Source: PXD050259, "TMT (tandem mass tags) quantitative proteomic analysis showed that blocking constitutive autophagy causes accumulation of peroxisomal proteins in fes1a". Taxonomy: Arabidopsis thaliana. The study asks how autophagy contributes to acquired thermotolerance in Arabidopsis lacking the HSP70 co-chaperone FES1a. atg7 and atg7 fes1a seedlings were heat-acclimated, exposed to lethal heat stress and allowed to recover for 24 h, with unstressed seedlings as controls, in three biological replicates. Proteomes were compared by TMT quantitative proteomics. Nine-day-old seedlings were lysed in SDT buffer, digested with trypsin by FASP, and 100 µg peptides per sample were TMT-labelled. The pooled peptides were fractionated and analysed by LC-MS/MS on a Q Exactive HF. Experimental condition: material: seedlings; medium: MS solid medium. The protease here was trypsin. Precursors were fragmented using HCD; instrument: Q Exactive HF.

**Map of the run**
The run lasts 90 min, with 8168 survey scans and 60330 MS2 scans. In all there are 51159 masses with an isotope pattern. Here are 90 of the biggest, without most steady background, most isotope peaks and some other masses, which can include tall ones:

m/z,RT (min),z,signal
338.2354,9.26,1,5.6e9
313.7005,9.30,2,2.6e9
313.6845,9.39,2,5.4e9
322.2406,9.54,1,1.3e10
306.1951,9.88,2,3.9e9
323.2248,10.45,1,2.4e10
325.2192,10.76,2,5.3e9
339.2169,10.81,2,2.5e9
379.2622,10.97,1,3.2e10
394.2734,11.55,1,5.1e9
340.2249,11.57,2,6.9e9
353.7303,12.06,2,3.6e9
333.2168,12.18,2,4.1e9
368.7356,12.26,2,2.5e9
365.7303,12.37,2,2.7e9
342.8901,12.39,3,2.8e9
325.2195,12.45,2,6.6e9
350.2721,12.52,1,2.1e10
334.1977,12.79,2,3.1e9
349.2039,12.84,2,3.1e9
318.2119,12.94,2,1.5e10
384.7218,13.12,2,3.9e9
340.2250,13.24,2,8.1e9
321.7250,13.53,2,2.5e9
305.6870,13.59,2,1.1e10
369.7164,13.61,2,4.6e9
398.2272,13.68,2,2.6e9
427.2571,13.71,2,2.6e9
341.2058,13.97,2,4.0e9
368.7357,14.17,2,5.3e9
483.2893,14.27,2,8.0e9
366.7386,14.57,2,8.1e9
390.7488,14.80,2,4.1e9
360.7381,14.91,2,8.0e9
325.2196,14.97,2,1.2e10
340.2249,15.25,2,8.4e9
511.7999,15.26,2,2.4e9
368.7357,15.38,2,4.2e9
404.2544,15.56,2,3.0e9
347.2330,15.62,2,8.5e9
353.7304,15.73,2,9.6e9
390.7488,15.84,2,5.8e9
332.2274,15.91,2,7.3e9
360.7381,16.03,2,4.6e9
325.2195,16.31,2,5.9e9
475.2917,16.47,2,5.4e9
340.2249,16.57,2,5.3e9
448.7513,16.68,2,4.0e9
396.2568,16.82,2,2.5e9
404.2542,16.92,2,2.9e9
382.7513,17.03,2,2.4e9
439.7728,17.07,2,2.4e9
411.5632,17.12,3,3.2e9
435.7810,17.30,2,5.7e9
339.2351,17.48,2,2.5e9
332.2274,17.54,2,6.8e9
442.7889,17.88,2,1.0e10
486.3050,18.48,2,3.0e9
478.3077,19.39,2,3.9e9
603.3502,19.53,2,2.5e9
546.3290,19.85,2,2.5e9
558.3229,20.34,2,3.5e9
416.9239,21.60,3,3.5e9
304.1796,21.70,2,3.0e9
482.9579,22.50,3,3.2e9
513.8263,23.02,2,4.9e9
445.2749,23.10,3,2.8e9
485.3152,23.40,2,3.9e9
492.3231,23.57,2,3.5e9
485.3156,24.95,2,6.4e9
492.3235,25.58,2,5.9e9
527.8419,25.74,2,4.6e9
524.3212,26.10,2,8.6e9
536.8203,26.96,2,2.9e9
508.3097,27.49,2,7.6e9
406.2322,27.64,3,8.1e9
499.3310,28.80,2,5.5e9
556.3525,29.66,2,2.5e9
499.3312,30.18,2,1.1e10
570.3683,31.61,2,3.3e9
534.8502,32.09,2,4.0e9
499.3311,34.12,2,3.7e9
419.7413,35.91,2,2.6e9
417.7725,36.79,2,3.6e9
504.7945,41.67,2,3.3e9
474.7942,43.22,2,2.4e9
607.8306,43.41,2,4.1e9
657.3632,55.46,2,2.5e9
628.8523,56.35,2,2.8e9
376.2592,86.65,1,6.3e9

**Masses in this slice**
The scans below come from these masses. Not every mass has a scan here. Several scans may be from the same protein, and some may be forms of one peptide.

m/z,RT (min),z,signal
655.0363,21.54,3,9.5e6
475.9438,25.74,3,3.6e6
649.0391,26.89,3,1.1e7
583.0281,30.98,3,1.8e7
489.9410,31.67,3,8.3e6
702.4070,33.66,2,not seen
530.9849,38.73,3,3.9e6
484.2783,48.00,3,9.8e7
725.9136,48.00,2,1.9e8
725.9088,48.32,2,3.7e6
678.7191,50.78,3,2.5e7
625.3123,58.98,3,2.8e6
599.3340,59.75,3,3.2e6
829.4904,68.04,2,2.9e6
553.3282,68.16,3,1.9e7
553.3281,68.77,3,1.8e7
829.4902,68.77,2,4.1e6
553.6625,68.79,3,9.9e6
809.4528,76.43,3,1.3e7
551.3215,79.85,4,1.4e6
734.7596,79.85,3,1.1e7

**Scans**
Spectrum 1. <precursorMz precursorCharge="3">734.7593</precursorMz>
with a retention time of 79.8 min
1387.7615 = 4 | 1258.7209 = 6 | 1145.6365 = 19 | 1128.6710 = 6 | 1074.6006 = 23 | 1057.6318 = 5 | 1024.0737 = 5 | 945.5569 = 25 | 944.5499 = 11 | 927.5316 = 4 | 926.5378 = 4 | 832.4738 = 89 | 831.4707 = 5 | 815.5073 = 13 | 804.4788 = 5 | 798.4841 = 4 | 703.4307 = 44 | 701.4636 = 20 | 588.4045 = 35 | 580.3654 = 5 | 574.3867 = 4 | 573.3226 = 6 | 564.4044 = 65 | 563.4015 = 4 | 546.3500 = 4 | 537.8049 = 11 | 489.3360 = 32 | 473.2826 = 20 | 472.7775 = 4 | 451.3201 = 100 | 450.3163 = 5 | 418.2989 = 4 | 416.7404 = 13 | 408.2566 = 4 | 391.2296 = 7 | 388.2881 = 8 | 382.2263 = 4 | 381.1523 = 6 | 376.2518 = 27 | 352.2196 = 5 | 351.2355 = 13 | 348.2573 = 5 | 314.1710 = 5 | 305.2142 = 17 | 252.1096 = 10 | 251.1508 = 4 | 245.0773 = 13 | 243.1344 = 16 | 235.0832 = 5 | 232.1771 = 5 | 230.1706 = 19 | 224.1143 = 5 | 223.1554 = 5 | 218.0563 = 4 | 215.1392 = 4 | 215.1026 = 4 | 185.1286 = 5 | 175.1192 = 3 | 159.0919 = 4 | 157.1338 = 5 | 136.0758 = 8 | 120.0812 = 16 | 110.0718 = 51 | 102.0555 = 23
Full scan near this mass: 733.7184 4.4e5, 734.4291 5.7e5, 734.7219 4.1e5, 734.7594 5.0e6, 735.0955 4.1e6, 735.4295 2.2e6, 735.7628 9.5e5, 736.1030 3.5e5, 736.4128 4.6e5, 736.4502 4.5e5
ID: [TMTpro]-ALVDELEALENHLK[TMTpro]
Match probability: 99%
Also possible: -
From: Glutathione S-transferase DHAR2 (DHAR2, Q9FRL8)
Labelled peaks: y1 at 451.32; y2 at 564.40; y3 at 701.46; y3^2 at 351.24; y4 at 815.51; y4^2 at 408.26; y5 at 944.55; y5^2 at 472.78; y6 at 1057.63; y7 at 1128.67; b1 at 376.25; b2 at 489.34; b3 at 588.40; b4 at 703.43; b5 at 832.47; b6 at 945.56; b7 at 1074.60; b8 at 1145.64; b9 at 1258.72; b10 at 1387.76; y4-NH3 at 798.48; y5-H2O at 926.54; a1 at 348.26; a5 at 804.48; AL-CO internal at 157.13; AL internal at 185.13; VD internal at 215.10; EL-CO internal at 215.14; HL-CO internal at 223.16; NH-CO internal at 224.11; EL internal at 243.13; DE internal at 245.08; HL internal at 251.15; NH internal at 252.11; LEA internal at 314.17; ENH internal at 381.15; immonium E at 102.06; immonium H at 110.07; cleaved tag at 305.21

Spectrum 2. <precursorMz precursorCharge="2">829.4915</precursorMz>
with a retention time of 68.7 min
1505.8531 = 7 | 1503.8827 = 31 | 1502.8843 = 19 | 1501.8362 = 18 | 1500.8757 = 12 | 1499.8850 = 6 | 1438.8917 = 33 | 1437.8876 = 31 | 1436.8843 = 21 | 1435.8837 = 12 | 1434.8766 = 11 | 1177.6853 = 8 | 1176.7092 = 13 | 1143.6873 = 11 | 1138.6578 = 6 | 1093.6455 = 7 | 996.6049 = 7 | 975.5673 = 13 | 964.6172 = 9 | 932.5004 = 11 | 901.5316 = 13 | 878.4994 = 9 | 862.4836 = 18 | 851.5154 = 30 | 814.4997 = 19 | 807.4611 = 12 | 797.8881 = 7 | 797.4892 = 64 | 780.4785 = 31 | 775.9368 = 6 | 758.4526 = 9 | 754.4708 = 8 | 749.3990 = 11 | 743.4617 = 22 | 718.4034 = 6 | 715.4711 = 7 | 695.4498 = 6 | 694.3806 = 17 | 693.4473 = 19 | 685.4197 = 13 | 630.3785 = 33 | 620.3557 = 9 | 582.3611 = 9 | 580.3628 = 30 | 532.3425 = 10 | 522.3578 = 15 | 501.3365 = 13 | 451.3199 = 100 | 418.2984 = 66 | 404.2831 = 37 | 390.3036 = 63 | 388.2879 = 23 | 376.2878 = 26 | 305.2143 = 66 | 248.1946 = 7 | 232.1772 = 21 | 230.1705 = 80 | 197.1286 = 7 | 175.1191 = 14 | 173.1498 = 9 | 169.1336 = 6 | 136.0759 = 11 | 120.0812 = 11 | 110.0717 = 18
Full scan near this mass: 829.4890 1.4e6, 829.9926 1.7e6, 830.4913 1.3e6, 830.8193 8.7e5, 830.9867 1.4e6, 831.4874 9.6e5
ID: [TMTpro]-IM[Oxidation]EIASLEK[TMTpro]
Match probability: 99%
Also possible: -
From: Large ribosomal subunit protein eL22y (RPL22C, Q9FE58) (or a close relative)
Labelled peaks: y1 at 451.32; y2 at 580.36; y3 at 693.45; y4 at 780.48; y5 at 851.52; y7 at 1093.65; b1 at 418.30; b3 at 694.38; b4 at 807.46; b5 at 878.50; b2-CH4SO at 501.34; b3-CH4SO at 630.38; b4-CH4SO at 743.46; b5-CH4SO at 814.50; b6-CH4SO at 901.53; a1 at 390.30; precursor-CH4SO^2 at 797.49; cleaved tag at 305.21

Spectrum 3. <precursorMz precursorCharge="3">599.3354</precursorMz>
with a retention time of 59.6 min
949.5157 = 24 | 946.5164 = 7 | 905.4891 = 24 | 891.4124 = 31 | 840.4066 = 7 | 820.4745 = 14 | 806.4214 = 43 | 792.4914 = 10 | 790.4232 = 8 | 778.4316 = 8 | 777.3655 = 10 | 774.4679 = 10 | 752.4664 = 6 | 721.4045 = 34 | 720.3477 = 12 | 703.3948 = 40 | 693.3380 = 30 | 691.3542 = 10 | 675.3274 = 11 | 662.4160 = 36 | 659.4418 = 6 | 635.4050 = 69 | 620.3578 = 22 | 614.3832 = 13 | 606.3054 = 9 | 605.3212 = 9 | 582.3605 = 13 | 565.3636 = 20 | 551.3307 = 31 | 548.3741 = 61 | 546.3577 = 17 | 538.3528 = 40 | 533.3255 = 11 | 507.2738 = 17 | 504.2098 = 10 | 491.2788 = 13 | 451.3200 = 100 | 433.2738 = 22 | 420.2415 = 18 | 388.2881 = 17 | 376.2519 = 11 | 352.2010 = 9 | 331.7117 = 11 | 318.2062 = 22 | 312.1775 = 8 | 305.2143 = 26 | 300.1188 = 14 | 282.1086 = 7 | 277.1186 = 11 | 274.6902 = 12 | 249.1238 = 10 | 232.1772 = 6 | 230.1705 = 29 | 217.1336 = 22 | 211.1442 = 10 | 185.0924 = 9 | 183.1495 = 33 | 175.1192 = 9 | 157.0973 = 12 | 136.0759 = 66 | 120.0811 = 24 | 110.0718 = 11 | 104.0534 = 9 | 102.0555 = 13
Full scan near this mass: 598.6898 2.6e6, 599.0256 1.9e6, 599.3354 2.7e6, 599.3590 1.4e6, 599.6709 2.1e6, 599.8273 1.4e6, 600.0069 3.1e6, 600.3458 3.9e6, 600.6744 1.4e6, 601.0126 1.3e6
ID: [TMTpro]-ADGGDGNLPFPK[TMTpro]
Match probability: 99%
Also possible: -
From: Respiratory burst oxidase homolog protein D (RBOHD, Q9FIJ0)
Labelled peaks: y1 at 451.32; y2 at 548.37; y2^2 at 274.69; y4 at 792.49; b1 at 376.25; b2 at 491.28; b4 at 605.32; b5 at 720.35; b6 at 777.37; b7 at 891.41; immonium F at 120.08; cleaved tag at 305.21
Probable second peptide in the scan: [TMTpro]-DSLTVEPLPSK[TMTpro], charge 3, m/z 598.69; its peaks: b2 at 507.27; y2 at 538.35; b3 at 620.36; y3 at 635.41; b4 at 721.40; b5 at 820.47; b6 at 949.52

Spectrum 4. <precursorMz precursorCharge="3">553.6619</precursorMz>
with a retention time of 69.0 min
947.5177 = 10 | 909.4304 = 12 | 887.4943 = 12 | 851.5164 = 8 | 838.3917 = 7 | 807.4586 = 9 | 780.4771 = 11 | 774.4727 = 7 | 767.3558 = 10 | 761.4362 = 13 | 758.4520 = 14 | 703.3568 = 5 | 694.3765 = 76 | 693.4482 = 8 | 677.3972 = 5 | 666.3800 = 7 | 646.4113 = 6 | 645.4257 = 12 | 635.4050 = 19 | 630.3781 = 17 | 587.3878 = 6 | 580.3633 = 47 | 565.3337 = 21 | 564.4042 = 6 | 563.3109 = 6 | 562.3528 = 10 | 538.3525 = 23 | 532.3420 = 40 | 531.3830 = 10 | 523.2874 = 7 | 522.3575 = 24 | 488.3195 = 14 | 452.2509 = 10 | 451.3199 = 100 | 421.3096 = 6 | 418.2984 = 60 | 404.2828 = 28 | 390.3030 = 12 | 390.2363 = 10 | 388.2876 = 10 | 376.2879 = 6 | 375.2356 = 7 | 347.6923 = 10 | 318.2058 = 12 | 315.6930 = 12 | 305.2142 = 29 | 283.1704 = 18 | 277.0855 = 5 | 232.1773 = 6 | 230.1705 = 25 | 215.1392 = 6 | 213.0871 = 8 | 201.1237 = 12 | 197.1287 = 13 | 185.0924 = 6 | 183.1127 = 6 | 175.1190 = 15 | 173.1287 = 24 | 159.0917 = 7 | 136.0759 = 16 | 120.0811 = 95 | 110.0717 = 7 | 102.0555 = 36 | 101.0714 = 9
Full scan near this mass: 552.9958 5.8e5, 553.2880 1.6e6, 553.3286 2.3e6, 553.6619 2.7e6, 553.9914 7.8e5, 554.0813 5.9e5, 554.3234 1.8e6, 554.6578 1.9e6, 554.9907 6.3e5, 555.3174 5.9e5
ID: [TMTpro]-IM[Oxidation]EIASLEK[TMTpro] as its M+1 isotope
Match probability: 99%
Also possible: -
From: Large ribosomal subunit protein eL22y (RPL22C, Q9FE58) (or a close relative)
Labelled peaks: y1 at 451.32; y2 at 580.36; y3 at 693.45; y4 at 780.48; y5 at 851.52; b1 at 418.30; b2 at 565.33; b3 at 694.38; b4 at 807.46; y2-H2O at 562.35; b3-CH4SO at 630.38; b6-H2O at 947.52; a1 at 390.30; a3 at 666.38; immonium E at 102.06; cleaved tag at 305.21

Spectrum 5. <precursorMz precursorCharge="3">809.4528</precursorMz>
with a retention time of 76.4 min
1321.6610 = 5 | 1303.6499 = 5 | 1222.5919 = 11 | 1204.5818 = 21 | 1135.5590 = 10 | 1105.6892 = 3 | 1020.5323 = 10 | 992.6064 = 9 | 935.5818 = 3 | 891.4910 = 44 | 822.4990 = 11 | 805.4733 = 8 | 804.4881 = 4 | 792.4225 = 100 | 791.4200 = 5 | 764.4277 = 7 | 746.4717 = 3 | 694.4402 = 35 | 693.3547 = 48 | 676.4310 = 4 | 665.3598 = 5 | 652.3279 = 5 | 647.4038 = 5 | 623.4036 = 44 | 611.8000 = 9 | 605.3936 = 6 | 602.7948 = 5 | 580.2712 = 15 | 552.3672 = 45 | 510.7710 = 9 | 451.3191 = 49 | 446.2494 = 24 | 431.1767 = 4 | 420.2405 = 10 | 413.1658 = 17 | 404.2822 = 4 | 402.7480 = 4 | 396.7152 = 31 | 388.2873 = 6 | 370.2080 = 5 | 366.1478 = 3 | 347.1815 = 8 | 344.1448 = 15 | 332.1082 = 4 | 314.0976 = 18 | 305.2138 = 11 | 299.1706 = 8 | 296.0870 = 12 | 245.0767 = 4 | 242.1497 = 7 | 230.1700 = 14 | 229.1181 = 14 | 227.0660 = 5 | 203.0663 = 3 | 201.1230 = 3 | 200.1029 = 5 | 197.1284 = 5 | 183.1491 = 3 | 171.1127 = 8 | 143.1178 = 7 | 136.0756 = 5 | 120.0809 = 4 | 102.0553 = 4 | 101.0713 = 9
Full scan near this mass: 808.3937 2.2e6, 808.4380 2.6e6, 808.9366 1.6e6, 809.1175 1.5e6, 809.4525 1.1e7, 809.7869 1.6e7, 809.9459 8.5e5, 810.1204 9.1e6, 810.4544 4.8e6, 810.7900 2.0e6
ID: [TMTpro]-DC[Carbamidomethyl]LVVEDSVIGLQAATK[TMTpro]
Match probability: 99%
Also possible: -
From: Haloacid dehalogenase-like hydrolase domain-containing protein At4g39970 (At4g39970, Q680K2)
Labelled peaks: y1 at 451.32; y2 at 552.37; y3 at 623.40; y4 at 694.44; y5 at 822.50; y6 at 935.58; y7 at 992.61; y8 at 1105.69; b1 at 420.24; b2 at 580.27; b3 at 693.35; b4 at 792.42; b5 at 891.49; b6 at 1020.53; b7 at 1135.56; b8 at 1222.59; b9 at 1321.66; y3-H2O at 605.39; y4-H2O at 676.43; y5-H2O at 804.49; y5-NH3 at 805.47; y5-H2O^2 at 402.75; b8-H2O at 1204.58; b9-H2O at 1303.65; a3 at 665.36; a4 at 764.43; IG-CO internal at 143.12; IG internal at 171.11; QA internal at 200.10; VE-CO internal at 201.12; DS internal at 203.07; ED-H2O internal at 227.07; VE internal at 229.12; LQ internal at 242.15; ED internal at 245.08; GLQ internal at 299.17; EDS-H2O internal at 314.10; EDS internal at 332.11; VED internal at 344.14; GLQA internal at 370.21; VEDS internal at 431.18; immonium Q at 101.07; immonium E at 102.06; cleaved tag at 305.21

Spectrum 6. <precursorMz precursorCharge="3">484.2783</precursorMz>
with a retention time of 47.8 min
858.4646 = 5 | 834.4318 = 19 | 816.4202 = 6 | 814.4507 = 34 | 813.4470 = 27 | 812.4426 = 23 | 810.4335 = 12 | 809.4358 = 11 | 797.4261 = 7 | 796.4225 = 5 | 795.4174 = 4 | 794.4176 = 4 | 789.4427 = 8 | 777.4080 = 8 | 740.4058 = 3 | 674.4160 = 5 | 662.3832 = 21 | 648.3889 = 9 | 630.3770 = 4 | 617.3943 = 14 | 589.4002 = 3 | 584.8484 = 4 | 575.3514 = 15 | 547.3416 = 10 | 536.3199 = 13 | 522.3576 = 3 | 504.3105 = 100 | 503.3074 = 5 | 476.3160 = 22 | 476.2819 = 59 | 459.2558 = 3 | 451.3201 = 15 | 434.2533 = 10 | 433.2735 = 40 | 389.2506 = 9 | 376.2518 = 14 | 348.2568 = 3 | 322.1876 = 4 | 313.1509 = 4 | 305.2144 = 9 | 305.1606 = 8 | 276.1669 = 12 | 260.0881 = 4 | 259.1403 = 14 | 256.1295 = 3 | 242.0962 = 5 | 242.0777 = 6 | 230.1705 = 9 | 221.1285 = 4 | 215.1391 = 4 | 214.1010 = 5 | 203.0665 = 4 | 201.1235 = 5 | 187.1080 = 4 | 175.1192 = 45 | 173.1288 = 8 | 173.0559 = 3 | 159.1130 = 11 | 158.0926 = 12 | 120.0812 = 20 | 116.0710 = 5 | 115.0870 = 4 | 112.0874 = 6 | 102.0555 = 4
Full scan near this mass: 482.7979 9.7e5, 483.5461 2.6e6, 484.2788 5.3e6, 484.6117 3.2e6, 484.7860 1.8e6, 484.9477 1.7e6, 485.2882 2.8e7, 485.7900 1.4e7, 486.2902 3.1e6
ID: [TMTpro]-AGALGDSVSITR
Match probability: 99%
Also possible: -
From: Large ribosomal subunit protein eL22y (RPL22C, Q9FE58)
Labelled peaks: y1 at 175.12; y2 at 276.17; y3 at 389.25; y4 at 476.28; y5 at 575.35; y6 at 662.38; y7 at 777.41; y8 at 834.43; b1 at 376.25; b2 at 433.27; b3 at 504.31; b4 at 617.39; b5 at 674.42; b6 at 789.44; y1-NH3 at 158.09; y2-NH3 at 259.14; y4-NH3 at 459.26; y8-H2O at 816.42; b7-H2O at 858.46; a1 at 348.26; a3 at 476.32; a4 at 589.40; SV-CO internal at 159.11; GD internal at 173.06; SI-CO internal at 173.13; SV internal at 187.11; SI internal at 201.12; DS internal at 203.07; IT internal at 215.14; GDS-H2O internal at 242.08; GDS internal at 260.09; immonium R-NH3 at 112.09; cleaved tag at 305.21

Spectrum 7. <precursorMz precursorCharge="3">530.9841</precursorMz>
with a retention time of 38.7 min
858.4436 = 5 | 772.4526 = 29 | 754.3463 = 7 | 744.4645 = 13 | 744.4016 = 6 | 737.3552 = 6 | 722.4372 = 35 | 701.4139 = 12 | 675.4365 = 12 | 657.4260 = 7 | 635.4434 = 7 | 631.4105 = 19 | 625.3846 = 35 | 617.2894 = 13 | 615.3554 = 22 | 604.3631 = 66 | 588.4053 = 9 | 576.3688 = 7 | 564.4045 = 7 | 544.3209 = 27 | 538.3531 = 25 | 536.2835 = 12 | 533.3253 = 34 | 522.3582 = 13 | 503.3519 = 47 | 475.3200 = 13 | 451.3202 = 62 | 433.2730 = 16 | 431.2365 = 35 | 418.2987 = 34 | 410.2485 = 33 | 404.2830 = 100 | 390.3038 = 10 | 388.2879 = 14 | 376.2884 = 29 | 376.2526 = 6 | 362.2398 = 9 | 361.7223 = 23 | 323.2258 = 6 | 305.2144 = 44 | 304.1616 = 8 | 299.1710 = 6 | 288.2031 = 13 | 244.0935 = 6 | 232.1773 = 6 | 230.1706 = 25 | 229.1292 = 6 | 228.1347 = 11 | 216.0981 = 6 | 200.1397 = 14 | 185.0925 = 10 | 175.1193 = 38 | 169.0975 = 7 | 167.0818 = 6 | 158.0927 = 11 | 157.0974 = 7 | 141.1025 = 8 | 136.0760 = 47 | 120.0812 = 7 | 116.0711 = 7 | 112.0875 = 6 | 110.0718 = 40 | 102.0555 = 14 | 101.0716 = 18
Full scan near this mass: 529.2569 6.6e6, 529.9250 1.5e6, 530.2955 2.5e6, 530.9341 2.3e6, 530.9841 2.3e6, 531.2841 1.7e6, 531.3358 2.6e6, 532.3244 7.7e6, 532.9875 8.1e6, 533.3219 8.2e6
ID: [TMTpro]-VEAPAPPSSK[TMTpro]
Match probability: 99%
Also possible: -
From: Mitochondrial import receptor subunit TOM20-3 (TOM20-3, P82874)
Labelled peaks: y1 at 451.32; y2 at 538.35; y3 at 625.38; y4 at 722.44; y4^2 at 361.72; y5^2 at 410.25; b1 at 404.28; b2 at 533.33; b3 at 604.36; b4 at 701.41; b5 at 772.45; a1 at 376.29; a3 at 576.37; immonium E at 102.06; cleaved tag at 305.21
Probable second peptide in the scan: [TMTpro]-VVQTNEALGQAR, charge 3, m/z 530.64; its peaks: y1 at 175.12; y4 at 431.24; b2 at 503.35; y5 at 544.32; y6 at 615.36; b3 at 631.41; y7 at 744.40; y8 at 858.44

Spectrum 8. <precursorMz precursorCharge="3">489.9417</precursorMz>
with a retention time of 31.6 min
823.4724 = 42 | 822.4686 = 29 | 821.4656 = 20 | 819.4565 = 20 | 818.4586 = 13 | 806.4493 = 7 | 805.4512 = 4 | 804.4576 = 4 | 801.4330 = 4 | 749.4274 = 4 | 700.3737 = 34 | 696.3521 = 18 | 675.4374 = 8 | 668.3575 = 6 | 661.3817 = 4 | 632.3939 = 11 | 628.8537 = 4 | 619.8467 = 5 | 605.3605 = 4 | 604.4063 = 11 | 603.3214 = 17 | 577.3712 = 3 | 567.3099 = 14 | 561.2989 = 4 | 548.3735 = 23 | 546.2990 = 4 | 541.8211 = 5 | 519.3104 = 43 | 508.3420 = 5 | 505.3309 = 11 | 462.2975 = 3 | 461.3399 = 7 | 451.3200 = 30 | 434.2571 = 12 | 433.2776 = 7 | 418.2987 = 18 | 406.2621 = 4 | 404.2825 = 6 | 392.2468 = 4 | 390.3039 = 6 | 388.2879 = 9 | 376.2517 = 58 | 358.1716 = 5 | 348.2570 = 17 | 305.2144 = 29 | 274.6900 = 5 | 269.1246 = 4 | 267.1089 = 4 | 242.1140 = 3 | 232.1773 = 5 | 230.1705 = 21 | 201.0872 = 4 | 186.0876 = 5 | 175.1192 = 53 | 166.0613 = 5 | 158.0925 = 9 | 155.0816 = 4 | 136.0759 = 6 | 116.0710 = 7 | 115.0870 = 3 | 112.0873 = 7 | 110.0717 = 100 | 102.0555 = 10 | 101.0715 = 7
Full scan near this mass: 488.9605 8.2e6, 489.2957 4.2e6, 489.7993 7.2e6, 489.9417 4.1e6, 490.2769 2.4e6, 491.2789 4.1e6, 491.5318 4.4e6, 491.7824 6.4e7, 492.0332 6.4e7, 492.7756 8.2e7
ID: no peptide assigned

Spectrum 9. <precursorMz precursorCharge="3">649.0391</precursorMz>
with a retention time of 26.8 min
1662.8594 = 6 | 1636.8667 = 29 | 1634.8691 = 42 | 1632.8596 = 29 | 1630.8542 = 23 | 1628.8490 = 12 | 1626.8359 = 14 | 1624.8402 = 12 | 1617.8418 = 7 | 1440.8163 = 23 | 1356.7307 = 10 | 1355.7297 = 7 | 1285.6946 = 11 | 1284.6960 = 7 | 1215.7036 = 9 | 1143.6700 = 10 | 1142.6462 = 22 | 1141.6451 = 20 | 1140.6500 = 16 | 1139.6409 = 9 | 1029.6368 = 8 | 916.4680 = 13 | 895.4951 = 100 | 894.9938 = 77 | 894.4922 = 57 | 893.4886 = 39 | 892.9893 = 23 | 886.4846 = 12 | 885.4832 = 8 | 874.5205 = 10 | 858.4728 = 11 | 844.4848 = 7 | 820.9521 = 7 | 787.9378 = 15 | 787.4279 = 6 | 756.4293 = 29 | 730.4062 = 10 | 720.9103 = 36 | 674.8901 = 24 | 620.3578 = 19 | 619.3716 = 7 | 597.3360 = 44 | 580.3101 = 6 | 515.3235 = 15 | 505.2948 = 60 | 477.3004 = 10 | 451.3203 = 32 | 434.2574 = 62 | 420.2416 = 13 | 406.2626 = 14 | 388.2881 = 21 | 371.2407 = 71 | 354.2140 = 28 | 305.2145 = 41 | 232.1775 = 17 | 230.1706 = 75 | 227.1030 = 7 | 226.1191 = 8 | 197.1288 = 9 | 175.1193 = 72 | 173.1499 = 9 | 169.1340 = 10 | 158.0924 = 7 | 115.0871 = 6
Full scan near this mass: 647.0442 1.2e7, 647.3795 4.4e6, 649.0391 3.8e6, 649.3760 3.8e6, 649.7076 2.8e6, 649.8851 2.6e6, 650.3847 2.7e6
ID: [TMTpro]-EAPQGEK[TMTpro]PEPVR
Match probability: 99%
Also possible: -
From: Small ribosomal subunit protein uS19u (RPS15A, Q08112)
Labelled peaks: y1 at 175.12; y3 at 371.24; y5 at 597.34; y6 at 1029.64; y6^2 at 515.32; y8 at 1215.70; y10 at 1440.82; y10^2 at 720.91; y11^2 at 756.43; b1 at 434.26; b2 at 505.29; b4 at 730.41; b5 at 787.43; b6 at 916.47; b7^2 at 674.89; b9^2 at 787.94; y1-NH3 at 158.09; y3-NH3 at 354.21; y5-NH3 at 580.31; y7-NH3 at 1141.65; a1 at 406.26; a2 at 477.30; PV-CO internal at 169.13; PV internal at 197.13; PQ internal at 226.12; PE internal at 227.10; GEK[TMTpro] internal at 619.37; PQGEK[TMTpro] internal at 844.48; cleaved tag at 305.21; y7-NH3 13C at 1142.65

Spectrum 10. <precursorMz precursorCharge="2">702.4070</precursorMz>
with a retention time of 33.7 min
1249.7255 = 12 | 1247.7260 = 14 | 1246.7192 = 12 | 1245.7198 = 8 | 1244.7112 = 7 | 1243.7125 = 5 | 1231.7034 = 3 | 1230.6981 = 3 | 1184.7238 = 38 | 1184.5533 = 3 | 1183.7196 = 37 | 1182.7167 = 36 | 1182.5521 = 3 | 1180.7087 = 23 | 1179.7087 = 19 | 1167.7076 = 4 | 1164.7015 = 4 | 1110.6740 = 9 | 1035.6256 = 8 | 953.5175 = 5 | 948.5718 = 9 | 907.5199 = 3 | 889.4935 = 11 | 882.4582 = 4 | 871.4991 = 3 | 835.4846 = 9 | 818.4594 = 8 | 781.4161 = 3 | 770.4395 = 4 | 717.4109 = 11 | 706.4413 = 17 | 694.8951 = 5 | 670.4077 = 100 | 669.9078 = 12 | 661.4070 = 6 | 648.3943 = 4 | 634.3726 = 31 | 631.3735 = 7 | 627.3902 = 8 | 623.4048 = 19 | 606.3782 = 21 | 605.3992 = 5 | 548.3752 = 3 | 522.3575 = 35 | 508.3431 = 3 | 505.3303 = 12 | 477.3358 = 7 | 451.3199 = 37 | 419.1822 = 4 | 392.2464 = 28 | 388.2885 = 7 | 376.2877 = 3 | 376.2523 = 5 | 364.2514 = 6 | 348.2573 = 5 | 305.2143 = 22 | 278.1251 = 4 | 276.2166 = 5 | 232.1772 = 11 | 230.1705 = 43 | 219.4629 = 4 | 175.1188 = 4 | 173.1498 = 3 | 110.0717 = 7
ID: [TMTpro]-SLEM[Oxidation]TAK[TMTpro]
Match probability: 99%
Also possible: -
From: Mitochondrial import receptor subunit TOM20-3 (TOM20-3, P82874)
Labelled peaks: y1 at 451.32; y2 at 522.36; y3 at 623.40; y4 at 770.44; b1 at 392.25; b2 at 505.33; b3 at 634.37; b4 at 781.42; b5 at 882.46; y3-H2O at 605.40; y4-CH4SO at 706.44; y5-CH4SO at 835.48; y6-CH4SO at 948.57; b4-CH4SO at 717.41; b5-CH4SO at 818.46; b6-CH4SO at 889.49; a1 at 364.25; a2 at 477.34; a3 at 606.38; precursor-CH4SO^2 at 670.41; cleaved tag at 305.21

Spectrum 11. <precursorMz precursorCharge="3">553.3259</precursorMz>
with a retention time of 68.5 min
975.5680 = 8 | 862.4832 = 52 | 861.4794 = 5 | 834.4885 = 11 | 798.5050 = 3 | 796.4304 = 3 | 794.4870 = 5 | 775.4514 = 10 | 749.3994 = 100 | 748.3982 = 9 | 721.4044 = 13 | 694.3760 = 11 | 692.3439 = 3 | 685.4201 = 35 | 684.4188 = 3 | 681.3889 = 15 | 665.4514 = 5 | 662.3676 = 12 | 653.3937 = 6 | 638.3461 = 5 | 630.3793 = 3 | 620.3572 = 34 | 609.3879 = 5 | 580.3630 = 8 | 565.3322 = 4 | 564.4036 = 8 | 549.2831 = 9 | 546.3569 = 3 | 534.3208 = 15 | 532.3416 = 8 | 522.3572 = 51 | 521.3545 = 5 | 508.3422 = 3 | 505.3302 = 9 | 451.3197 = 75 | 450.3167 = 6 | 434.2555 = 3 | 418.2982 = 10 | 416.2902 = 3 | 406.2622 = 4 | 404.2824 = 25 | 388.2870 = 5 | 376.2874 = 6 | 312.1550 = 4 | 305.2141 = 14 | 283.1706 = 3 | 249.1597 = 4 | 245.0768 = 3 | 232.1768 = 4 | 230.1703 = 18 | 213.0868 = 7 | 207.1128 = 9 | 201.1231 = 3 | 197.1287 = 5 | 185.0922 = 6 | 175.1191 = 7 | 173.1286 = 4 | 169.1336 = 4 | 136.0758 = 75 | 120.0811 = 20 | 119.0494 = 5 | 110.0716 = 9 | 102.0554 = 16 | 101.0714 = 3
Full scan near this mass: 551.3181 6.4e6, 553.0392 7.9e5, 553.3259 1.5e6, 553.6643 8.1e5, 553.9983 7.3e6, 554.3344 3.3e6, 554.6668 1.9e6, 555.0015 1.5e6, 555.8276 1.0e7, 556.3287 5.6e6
Same neutral mass as scan 2, at another charge and at about the same time. Recurring here: scan 2's b1, b3, y1 and y2.
ID: [TMTpro]-IM[Oxidation]EIASLEK[TMTpro]
Match probability: 90%
Also possible: -
From: Large ribosomal subunit protein eL22y (RPL22C, Q9FE58) (or a close relative)
Labelled peaks: y1 at 451.32; y2 at 580.36; b1 at 418.30; b2 at 565.33; b3 at 694.38; y5-NH3 at 834.49; b3-CH4SO at 630.38; immonium E at 102.06; cleaved tag at 305.21

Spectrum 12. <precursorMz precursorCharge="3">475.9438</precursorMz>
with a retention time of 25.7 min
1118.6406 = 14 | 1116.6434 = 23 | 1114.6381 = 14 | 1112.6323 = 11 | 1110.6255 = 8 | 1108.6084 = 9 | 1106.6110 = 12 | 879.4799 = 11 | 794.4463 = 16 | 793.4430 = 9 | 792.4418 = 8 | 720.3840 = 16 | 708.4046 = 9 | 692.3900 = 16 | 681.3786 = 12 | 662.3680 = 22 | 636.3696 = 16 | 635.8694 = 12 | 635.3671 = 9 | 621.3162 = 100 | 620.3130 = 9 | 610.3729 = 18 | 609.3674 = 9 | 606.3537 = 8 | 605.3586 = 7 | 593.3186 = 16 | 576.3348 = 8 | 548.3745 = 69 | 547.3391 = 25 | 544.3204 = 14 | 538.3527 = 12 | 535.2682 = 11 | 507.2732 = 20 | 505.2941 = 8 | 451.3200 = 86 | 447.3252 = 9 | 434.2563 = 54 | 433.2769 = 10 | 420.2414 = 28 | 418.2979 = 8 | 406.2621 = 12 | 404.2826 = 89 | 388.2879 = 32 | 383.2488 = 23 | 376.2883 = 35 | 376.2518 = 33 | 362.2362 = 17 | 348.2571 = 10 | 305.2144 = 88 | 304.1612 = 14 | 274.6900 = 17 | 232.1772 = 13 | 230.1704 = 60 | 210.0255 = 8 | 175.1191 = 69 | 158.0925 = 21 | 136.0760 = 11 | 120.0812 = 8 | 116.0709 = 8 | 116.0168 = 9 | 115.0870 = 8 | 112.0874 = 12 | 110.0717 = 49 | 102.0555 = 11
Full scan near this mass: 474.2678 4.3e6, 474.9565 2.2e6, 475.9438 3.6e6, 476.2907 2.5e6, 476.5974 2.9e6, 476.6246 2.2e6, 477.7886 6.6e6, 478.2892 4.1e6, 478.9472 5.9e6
ID: [TMTpro]-ELPTHQQIR
Match probability: 98%
Also possible: -
From: Probable glycosyltransferase STELLO1 (STL1, O22943)
Labelled peaks: y1 at 175.12; y4 at 544.32; y5 at 681.38; y7 at 879.48; b1 at 434.26; b2 at 547.34; y1-NH3 at 158.09; a1 at 406.26; immonium E at 102.06; immonium H at 110.07; immonium R-NH3 at 112.09; cleaved tag at 305.21

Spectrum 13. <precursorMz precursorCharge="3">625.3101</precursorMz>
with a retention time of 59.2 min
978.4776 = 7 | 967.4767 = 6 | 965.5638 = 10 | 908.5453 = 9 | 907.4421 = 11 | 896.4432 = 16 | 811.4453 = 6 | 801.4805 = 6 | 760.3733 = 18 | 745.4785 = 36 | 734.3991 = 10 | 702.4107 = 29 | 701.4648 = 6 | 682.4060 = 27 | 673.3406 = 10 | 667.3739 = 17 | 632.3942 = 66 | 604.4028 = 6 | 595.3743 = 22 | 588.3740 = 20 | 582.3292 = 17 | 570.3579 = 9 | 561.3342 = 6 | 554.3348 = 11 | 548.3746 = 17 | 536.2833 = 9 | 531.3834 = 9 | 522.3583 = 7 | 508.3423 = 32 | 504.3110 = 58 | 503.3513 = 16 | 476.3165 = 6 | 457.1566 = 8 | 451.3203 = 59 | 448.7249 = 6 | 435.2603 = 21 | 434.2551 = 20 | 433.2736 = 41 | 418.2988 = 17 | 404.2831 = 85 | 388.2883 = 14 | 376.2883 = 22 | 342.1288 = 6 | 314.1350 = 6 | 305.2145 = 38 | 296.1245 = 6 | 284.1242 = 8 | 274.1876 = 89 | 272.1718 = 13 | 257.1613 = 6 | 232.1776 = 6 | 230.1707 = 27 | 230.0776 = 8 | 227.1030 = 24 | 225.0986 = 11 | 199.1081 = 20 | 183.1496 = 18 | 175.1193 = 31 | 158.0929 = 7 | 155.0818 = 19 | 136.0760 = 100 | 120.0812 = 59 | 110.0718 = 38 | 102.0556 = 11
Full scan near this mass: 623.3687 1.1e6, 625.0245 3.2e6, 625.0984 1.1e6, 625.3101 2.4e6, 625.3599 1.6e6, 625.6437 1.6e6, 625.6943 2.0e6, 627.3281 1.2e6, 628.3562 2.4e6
ID: [TMTpro]-QAYNDAFSHFDVR
Match probability: 99%
Also possible: -
From: Haloacid dehalogenase-like hydrolase domain-containing protein At4g39970 (At4g39970, Q680K2)
Labelled peaks: y1 at 175.12; y2 at 274.19; y4 at 536.28; y5 at 673.34; y6 at 760.37; y7 at 907.44; y8 at 978.48; b1 at 433.27; b2 at 504.31; b3 at 667.37; b5 at 896.44; b6 at 967.48; y1-NH3 at 158.09; y2-NH3 at 257.16; a2 at 476.32; immonium H at 110.07; immonium F at 120.08; immonium Y at 136.08; cleaved tag at 305.21
Probable second peptide in the scan: [TMTpro]-VVEIYGPESSGK[TMTpro], charge 3, m/z 625.02; its peaks: y1 at 451.32; b2 at 503.35; y2 at 508.34; y3 at 595.37; b3 at 632.39; y4 at 682.41; b4 at 745.48; y5 at 811.45; b5 at 908.55; b6 at 965.56

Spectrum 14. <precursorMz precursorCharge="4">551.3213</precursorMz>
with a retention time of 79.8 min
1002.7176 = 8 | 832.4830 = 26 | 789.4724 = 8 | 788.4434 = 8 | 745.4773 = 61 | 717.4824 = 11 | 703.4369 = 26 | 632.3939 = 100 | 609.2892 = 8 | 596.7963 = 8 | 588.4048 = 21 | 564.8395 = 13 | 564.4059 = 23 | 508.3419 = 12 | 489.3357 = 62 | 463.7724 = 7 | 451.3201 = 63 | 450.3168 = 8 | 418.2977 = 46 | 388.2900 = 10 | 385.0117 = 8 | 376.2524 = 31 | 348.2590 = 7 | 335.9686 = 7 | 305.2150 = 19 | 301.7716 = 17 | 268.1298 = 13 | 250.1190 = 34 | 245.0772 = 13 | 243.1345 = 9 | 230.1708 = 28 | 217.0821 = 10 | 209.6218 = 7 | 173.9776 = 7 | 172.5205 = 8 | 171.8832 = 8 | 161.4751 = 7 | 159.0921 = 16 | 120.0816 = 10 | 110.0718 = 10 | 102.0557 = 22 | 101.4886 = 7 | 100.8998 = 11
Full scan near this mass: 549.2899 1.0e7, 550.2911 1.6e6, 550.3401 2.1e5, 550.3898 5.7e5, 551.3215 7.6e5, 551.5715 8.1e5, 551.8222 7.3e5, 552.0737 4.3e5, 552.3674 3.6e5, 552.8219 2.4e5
The same neutral mass as scan 1, at another charge and at about the same time. The peaks in common include scan 1's b1, b2, b3, b4, b5, y1 and y2.
ID: [TMTpro]-ALVDELEALENHLK[TMTpro]
Match probability: 99%
Also possible: -
From: Glutathione S-transferase DHAR2 (DHAR2, Q9FRL8)
Labelled peaks: y1 at 451.32; y2 at 564.41; y7^2 at 564.84; b1 at 376.25; b2 at 489.34; b3 at 588.40; b4 at 703.44; b5 at 832.48; y5-H2O^2 at 463.77; a1 at 348.26; immonium E at 102.06; immonium H at 110.07; cleaved tag at 305.22

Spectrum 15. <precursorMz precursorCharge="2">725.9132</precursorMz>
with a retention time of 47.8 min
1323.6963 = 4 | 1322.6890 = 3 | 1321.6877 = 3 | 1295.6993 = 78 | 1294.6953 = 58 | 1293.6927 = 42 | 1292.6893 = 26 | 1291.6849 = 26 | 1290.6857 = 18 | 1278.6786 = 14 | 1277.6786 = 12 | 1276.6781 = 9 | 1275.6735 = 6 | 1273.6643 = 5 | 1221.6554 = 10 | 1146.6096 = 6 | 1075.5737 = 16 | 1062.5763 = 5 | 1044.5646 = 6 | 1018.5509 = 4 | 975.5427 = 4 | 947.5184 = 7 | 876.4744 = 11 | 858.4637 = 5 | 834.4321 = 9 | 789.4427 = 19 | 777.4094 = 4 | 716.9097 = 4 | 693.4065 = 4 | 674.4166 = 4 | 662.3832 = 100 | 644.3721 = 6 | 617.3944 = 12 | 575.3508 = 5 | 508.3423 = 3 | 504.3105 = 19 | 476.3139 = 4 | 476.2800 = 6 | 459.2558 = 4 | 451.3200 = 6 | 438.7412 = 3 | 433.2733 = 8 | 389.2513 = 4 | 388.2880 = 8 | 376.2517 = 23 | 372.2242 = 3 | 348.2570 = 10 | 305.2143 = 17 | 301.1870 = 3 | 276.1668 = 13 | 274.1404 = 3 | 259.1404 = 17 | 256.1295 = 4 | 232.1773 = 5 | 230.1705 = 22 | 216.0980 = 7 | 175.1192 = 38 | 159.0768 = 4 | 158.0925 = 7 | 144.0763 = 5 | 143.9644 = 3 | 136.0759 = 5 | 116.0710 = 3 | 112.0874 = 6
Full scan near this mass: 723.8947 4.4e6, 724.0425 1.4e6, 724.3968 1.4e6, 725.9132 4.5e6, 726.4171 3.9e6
The same neutral mass as scan 6, in a different charge state and at about the same time. Recurring here: that scan's y1, y2, y3, y4, y5, y6, y7 and y8.
ID: [TMTpro]-AGALGDSVSITR
Match probability: 99%
Also possible: -
From: Large ribosomal subunit protein eL22y (RPL22C, Q9FE58)
Labelled peaks: y1 at 175.12; y2 at 276.17; y3 at 389.25; y4 at 476.28; y5 at 575.35; y6 at 662.38; y7 at 777.41; y8 at 834.43; y9 at 947.52; y10 at 1018.55; y11 at 1075.57; b1 at 376.25; b2 at 433.27; b3 at 504.31; b4 at 617.39; b5 at 674.42; b6 at 789.44; b7 at 876.47; b8 at 975.54; b9 at 1062.58; y1-NH3 at 158.09; y2-NH3 at 259.14; y3-NH3 at 372.22; y4-NH3 at 459.26; y6-H2O at 644.37; b7-H2O at 858.46; b9-H2O at 1044.56; a1 at 348.26; a3 at 476.31; precursor-H2O^2 at 716.91; SVS-H2O internal at 256.13; SVS internal at 274.14; immonium R-NH3 at 112.09; cleaved tag at 305.21

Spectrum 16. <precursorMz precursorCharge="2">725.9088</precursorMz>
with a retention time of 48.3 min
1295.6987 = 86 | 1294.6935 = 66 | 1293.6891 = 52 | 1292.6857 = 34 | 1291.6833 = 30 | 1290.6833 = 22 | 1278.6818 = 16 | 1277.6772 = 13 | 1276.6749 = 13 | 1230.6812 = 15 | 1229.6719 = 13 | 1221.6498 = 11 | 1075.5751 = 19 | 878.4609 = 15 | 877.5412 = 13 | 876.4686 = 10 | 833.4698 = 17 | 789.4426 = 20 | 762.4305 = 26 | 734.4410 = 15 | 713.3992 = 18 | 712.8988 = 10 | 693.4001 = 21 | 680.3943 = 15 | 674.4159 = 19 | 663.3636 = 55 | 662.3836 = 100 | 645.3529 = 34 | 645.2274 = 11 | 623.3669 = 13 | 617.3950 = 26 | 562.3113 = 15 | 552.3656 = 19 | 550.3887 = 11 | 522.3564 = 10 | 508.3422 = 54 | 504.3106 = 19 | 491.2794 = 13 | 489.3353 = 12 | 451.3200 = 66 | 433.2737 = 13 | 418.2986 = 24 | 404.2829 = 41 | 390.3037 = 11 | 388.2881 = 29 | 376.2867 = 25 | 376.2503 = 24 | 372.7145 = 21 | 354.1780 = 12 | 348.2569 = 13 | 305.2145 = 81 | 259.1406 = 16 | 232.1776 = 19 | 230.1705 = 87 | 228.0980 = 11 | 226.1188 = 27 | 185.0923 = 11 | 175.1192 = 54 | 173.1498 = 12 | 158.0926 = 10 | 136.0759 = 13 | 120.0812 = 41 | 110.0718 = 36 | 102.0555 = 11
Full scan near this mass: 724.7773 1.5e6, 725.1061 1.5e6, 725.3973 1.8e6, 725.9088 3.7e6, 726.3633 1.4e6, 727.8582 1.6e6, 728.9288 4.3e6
Same precursor as scan 15. The peaks in common include that scan's b3, b4, b5, b6, b7, y1, y6 and y11.
ID: [TMTpro]-AGALGDSVSITR
Match probability: 90%
Also possible: -
From: Large ribosomal subunit protein eL22y (RPL22C, Q9FE58)
Labelled peaks: y1 at 175.12; y6 at 662.38; y11 at 1075.58; b1 at 376.25; b2 at 433.27; b3 at 504.31; b4 at 617.40; b5 at 674.42; b6 at 789.44; b7 at 876.47; y1-NH3 at 158.09; y2-NH3 at 259.14; y6-NH3 at 645.35; a1 at 348.26; cleaved tag at 305.21

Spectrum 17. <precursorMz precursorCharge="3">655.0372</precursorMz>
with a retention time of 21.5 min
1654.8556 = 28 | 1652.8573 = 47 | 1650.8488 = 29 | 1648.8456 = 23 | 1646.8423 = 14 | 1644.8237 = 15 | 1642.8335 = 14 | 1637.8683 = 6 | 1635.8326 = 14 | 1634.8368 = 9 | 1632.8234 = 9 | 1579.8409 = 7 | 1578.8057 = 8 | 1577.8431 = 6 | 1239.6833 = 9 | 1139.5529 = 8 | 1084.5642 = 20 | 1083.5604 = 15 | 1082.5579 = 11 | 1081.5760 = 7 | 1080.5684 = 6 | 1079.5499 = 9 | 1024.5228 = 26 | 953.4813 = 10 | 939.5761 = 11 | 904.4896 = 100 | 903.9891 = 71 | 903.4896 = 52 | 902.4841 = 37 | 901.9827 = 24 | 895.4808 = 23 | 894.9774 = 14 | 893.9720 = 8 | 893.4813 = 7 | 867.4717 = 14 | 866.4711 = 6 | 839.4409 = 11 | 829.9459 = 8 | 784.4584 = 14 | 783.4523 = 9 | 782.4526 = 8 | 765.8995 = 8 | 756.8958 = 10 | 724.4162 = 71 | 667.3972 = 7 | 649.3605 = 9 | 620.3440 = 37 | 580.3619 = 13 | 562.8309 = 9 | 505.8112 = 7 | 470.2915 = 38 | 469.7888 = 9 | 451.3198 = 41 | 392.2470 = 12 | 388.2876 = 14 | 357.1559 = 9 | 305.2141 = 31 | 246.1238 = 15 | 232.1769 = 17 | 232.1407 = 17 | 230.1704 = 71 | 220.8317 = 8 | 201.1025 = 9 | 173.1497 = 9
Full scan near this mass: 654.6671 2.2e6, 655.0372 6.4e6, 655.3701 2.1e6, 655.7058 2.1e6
ID: [TMTpro]-SK[TMTpro]DANDGSEK[TMTpro]
Match probability: 99%
Also possible: -
From: Glutathione S-transferase DHAR2 (DHAR2, Q9FRL8)
Labelled peaks: y1 at 451.32; y2 at 580.36; y3 at 667.40; y4 at 724.42; y5 at 839.44; y6 at 953.48; y7 at 1024.52; y8 at 1139.55; b1 at 392.25; b3 at 939.58; b3^2 at 470.29; b4^2 at 505.81; b5^2 at 562.83; b6 at 1239.68; b6^2 at 620.34; b9^2 at 756.90; precursor-NH3^3 at 649.36; cleaved tag at 305.21

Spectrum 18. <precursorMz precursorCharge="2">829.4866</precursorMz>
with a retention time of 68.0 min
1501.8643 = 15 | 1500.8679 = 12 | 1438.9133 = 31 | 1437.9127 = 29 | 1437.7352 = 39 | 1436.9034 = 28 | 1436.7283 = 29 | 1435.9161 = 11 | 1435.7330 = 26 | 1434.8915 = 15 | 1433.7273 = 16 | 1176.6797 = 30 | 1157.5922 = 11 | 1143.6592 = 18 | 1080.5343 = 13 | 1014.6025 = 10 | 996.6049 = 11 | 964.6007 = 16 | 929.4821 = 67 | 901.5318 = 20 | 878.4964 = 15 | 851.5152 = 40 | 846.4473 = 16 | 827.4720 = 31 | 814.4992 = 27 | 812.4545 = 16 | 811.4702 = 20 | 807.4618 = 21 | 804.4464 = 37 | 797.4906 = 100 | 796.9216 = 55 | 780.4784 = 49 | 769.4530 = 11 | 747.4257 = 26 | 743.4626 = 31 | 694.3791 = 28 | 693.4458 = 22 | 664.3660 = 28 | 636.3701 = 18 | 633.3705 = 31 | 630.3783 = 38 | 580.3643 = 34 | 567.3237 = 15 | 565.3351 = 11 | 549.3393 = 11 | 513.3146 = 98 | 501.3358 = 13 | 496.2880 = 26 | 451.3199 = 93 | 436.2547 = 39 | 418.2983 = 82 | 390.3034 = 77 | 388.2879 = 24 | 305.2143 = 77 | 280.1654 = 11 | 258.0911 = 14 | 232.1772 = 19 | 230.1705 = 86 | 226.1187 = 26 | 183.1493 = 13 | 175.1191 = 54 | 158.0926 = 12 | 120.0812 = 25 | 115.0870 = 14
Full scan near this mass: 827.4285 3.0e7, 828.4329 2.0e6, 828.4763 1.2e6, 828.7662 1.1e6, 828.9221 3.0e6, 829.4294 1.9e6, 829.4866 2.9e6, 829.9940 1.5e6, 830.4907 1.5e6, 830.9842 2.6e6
The same neutral mass as scan 11, at another charge and at about the same time. Recurring here: scan 11's b1, b2, b3, y1 and y2.
ID: [TMTpro]-IM[Oxidation]EIASLEK[TMTpro]
Match probability: 99%
Also possible: -
From: Large ribosomal subunit protein eL22y (RPL22C, Q9FE58) (or a close relative)
Labelled peaks: y1 at 451.32; y2 at 580.36; y3 at 693.45; y4 at 780.48; y5 at 851.52; y6 at 964.60; b1 at 418.30; b2 at 565.34; b3 at 694.38; b4 at 807.46; b5 at 878.50; y8-CH4SO at 1176.68; b2-CH4SO at 501.34; b3-CH4SO at 630.38; b4-CH4SO at 743.46; b5-CH4SO at 814.50; b6-CH4SO at 901.53; b8-CH4SO at 1143.66; a1 at 390.30; precursor-CH4SO^2 at 797.49; cleaved tag at 305.21

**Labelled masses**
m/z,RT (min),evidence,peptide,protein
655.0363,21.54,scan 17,[TMTpro]-SK[TMTpro]DANDGSEK[TMTpro],DHAR2
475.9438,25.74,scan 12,[TMTpro]-ELPTHQQIR,STL1
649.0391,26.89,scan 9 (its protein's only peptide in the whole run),[TMTpro]-EAPQGEK[TMTpro]PEPVR,RPS15A (rests on one peptide)
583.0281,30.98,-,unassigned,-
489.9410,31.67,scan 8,unassigned,-
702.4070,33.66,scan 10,[TMTpro]-SLEM[Oxidation]TAK[TMTpro],TOM20-3
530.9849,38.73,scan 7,[TMTpro]-VEAPAPPSSK[TMTpro],TOM20-3
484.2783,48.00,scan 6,[TMTpro]-AGALGDSVSITR,RPL22C
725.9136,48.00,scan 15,[TMTpro]-AGALGDSVSITR,RPL22C
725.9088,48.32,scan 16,[TMTpro]-AGALGDSVSITR,RPL22C
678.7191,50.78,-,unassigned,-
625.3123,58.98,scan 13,[TMTpro]-QAYNDAFSHFDVR,At4g39970
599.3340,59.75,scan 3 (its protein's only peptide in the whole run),[TMTpro]-ADGGDGNLPFPK[TMTpro],RBOHD (rests on one peptide)
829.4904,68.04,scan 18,[TMTpro]-IM[Oxidation]EIASLEK[TMTpro],RPL22C (or a close relative)
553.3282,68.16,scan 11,[TMTpro]-IM[Oxidation]EIASLEK[TMTpro],RPL22C (or a close relative)
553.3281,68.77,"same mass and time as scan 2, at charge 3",[TMTpro]-IM[Oxidation]EIASLEK[TMTpro],RPL22C (or a close relative)
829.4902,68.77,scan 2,[TMTpro]-IM[Oxidation]EIASLEK[TMTpro],RPL22C (or a close relative)
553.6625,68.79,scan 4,[TMTpro]-IM[Oxidation]EIASLEK[TMTpro] as its M+1 isotope,RPL22C (or a close relative)
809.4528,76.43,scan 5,[TMTpro]-DC[Carbamidomethyl]LVVEDSVIGLQAATK[TMTpro],At4g39970
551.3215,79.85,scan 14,[TMTpro]-ALVDELEALENHLK[TMTpro],DHAR2
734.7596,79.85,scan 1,[TMTpro]-ALVDELEALENHLK[TMTpro],DHAR2

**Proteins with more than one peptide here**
- Scans 1, 14 and 17: 2 peptides of Glutathione S-transferase DHAR2 (DHAR2, Q9FRL8). These scans cover residues 112-135 of its 213 residues.
- Scans 2, 4, 6, 11, 15, 16 and 18: 2 peptides of Large ribosomal subunit protein eL22y (RPL22C, Q9FE58). These scans cover residues 30-38 and 50-61 of its 124 residues. 1 of the peptides could also come from a close relative.
- Scans 5 and 13: 2 peptides of Haloacid dehalogenase-like hydrolase domain-containing protein At4g39970 (At4g39970, Q680K2). These scans cover residues 83-95 and 253-269 of its 316 residues.
- Scans 7 and 10: 2 peptides of Mitochondrial import receptor subunit TOM20-3 (TOM20-3, P82874). These scans cover residues 125-131 and 152-161 of its 202 residues.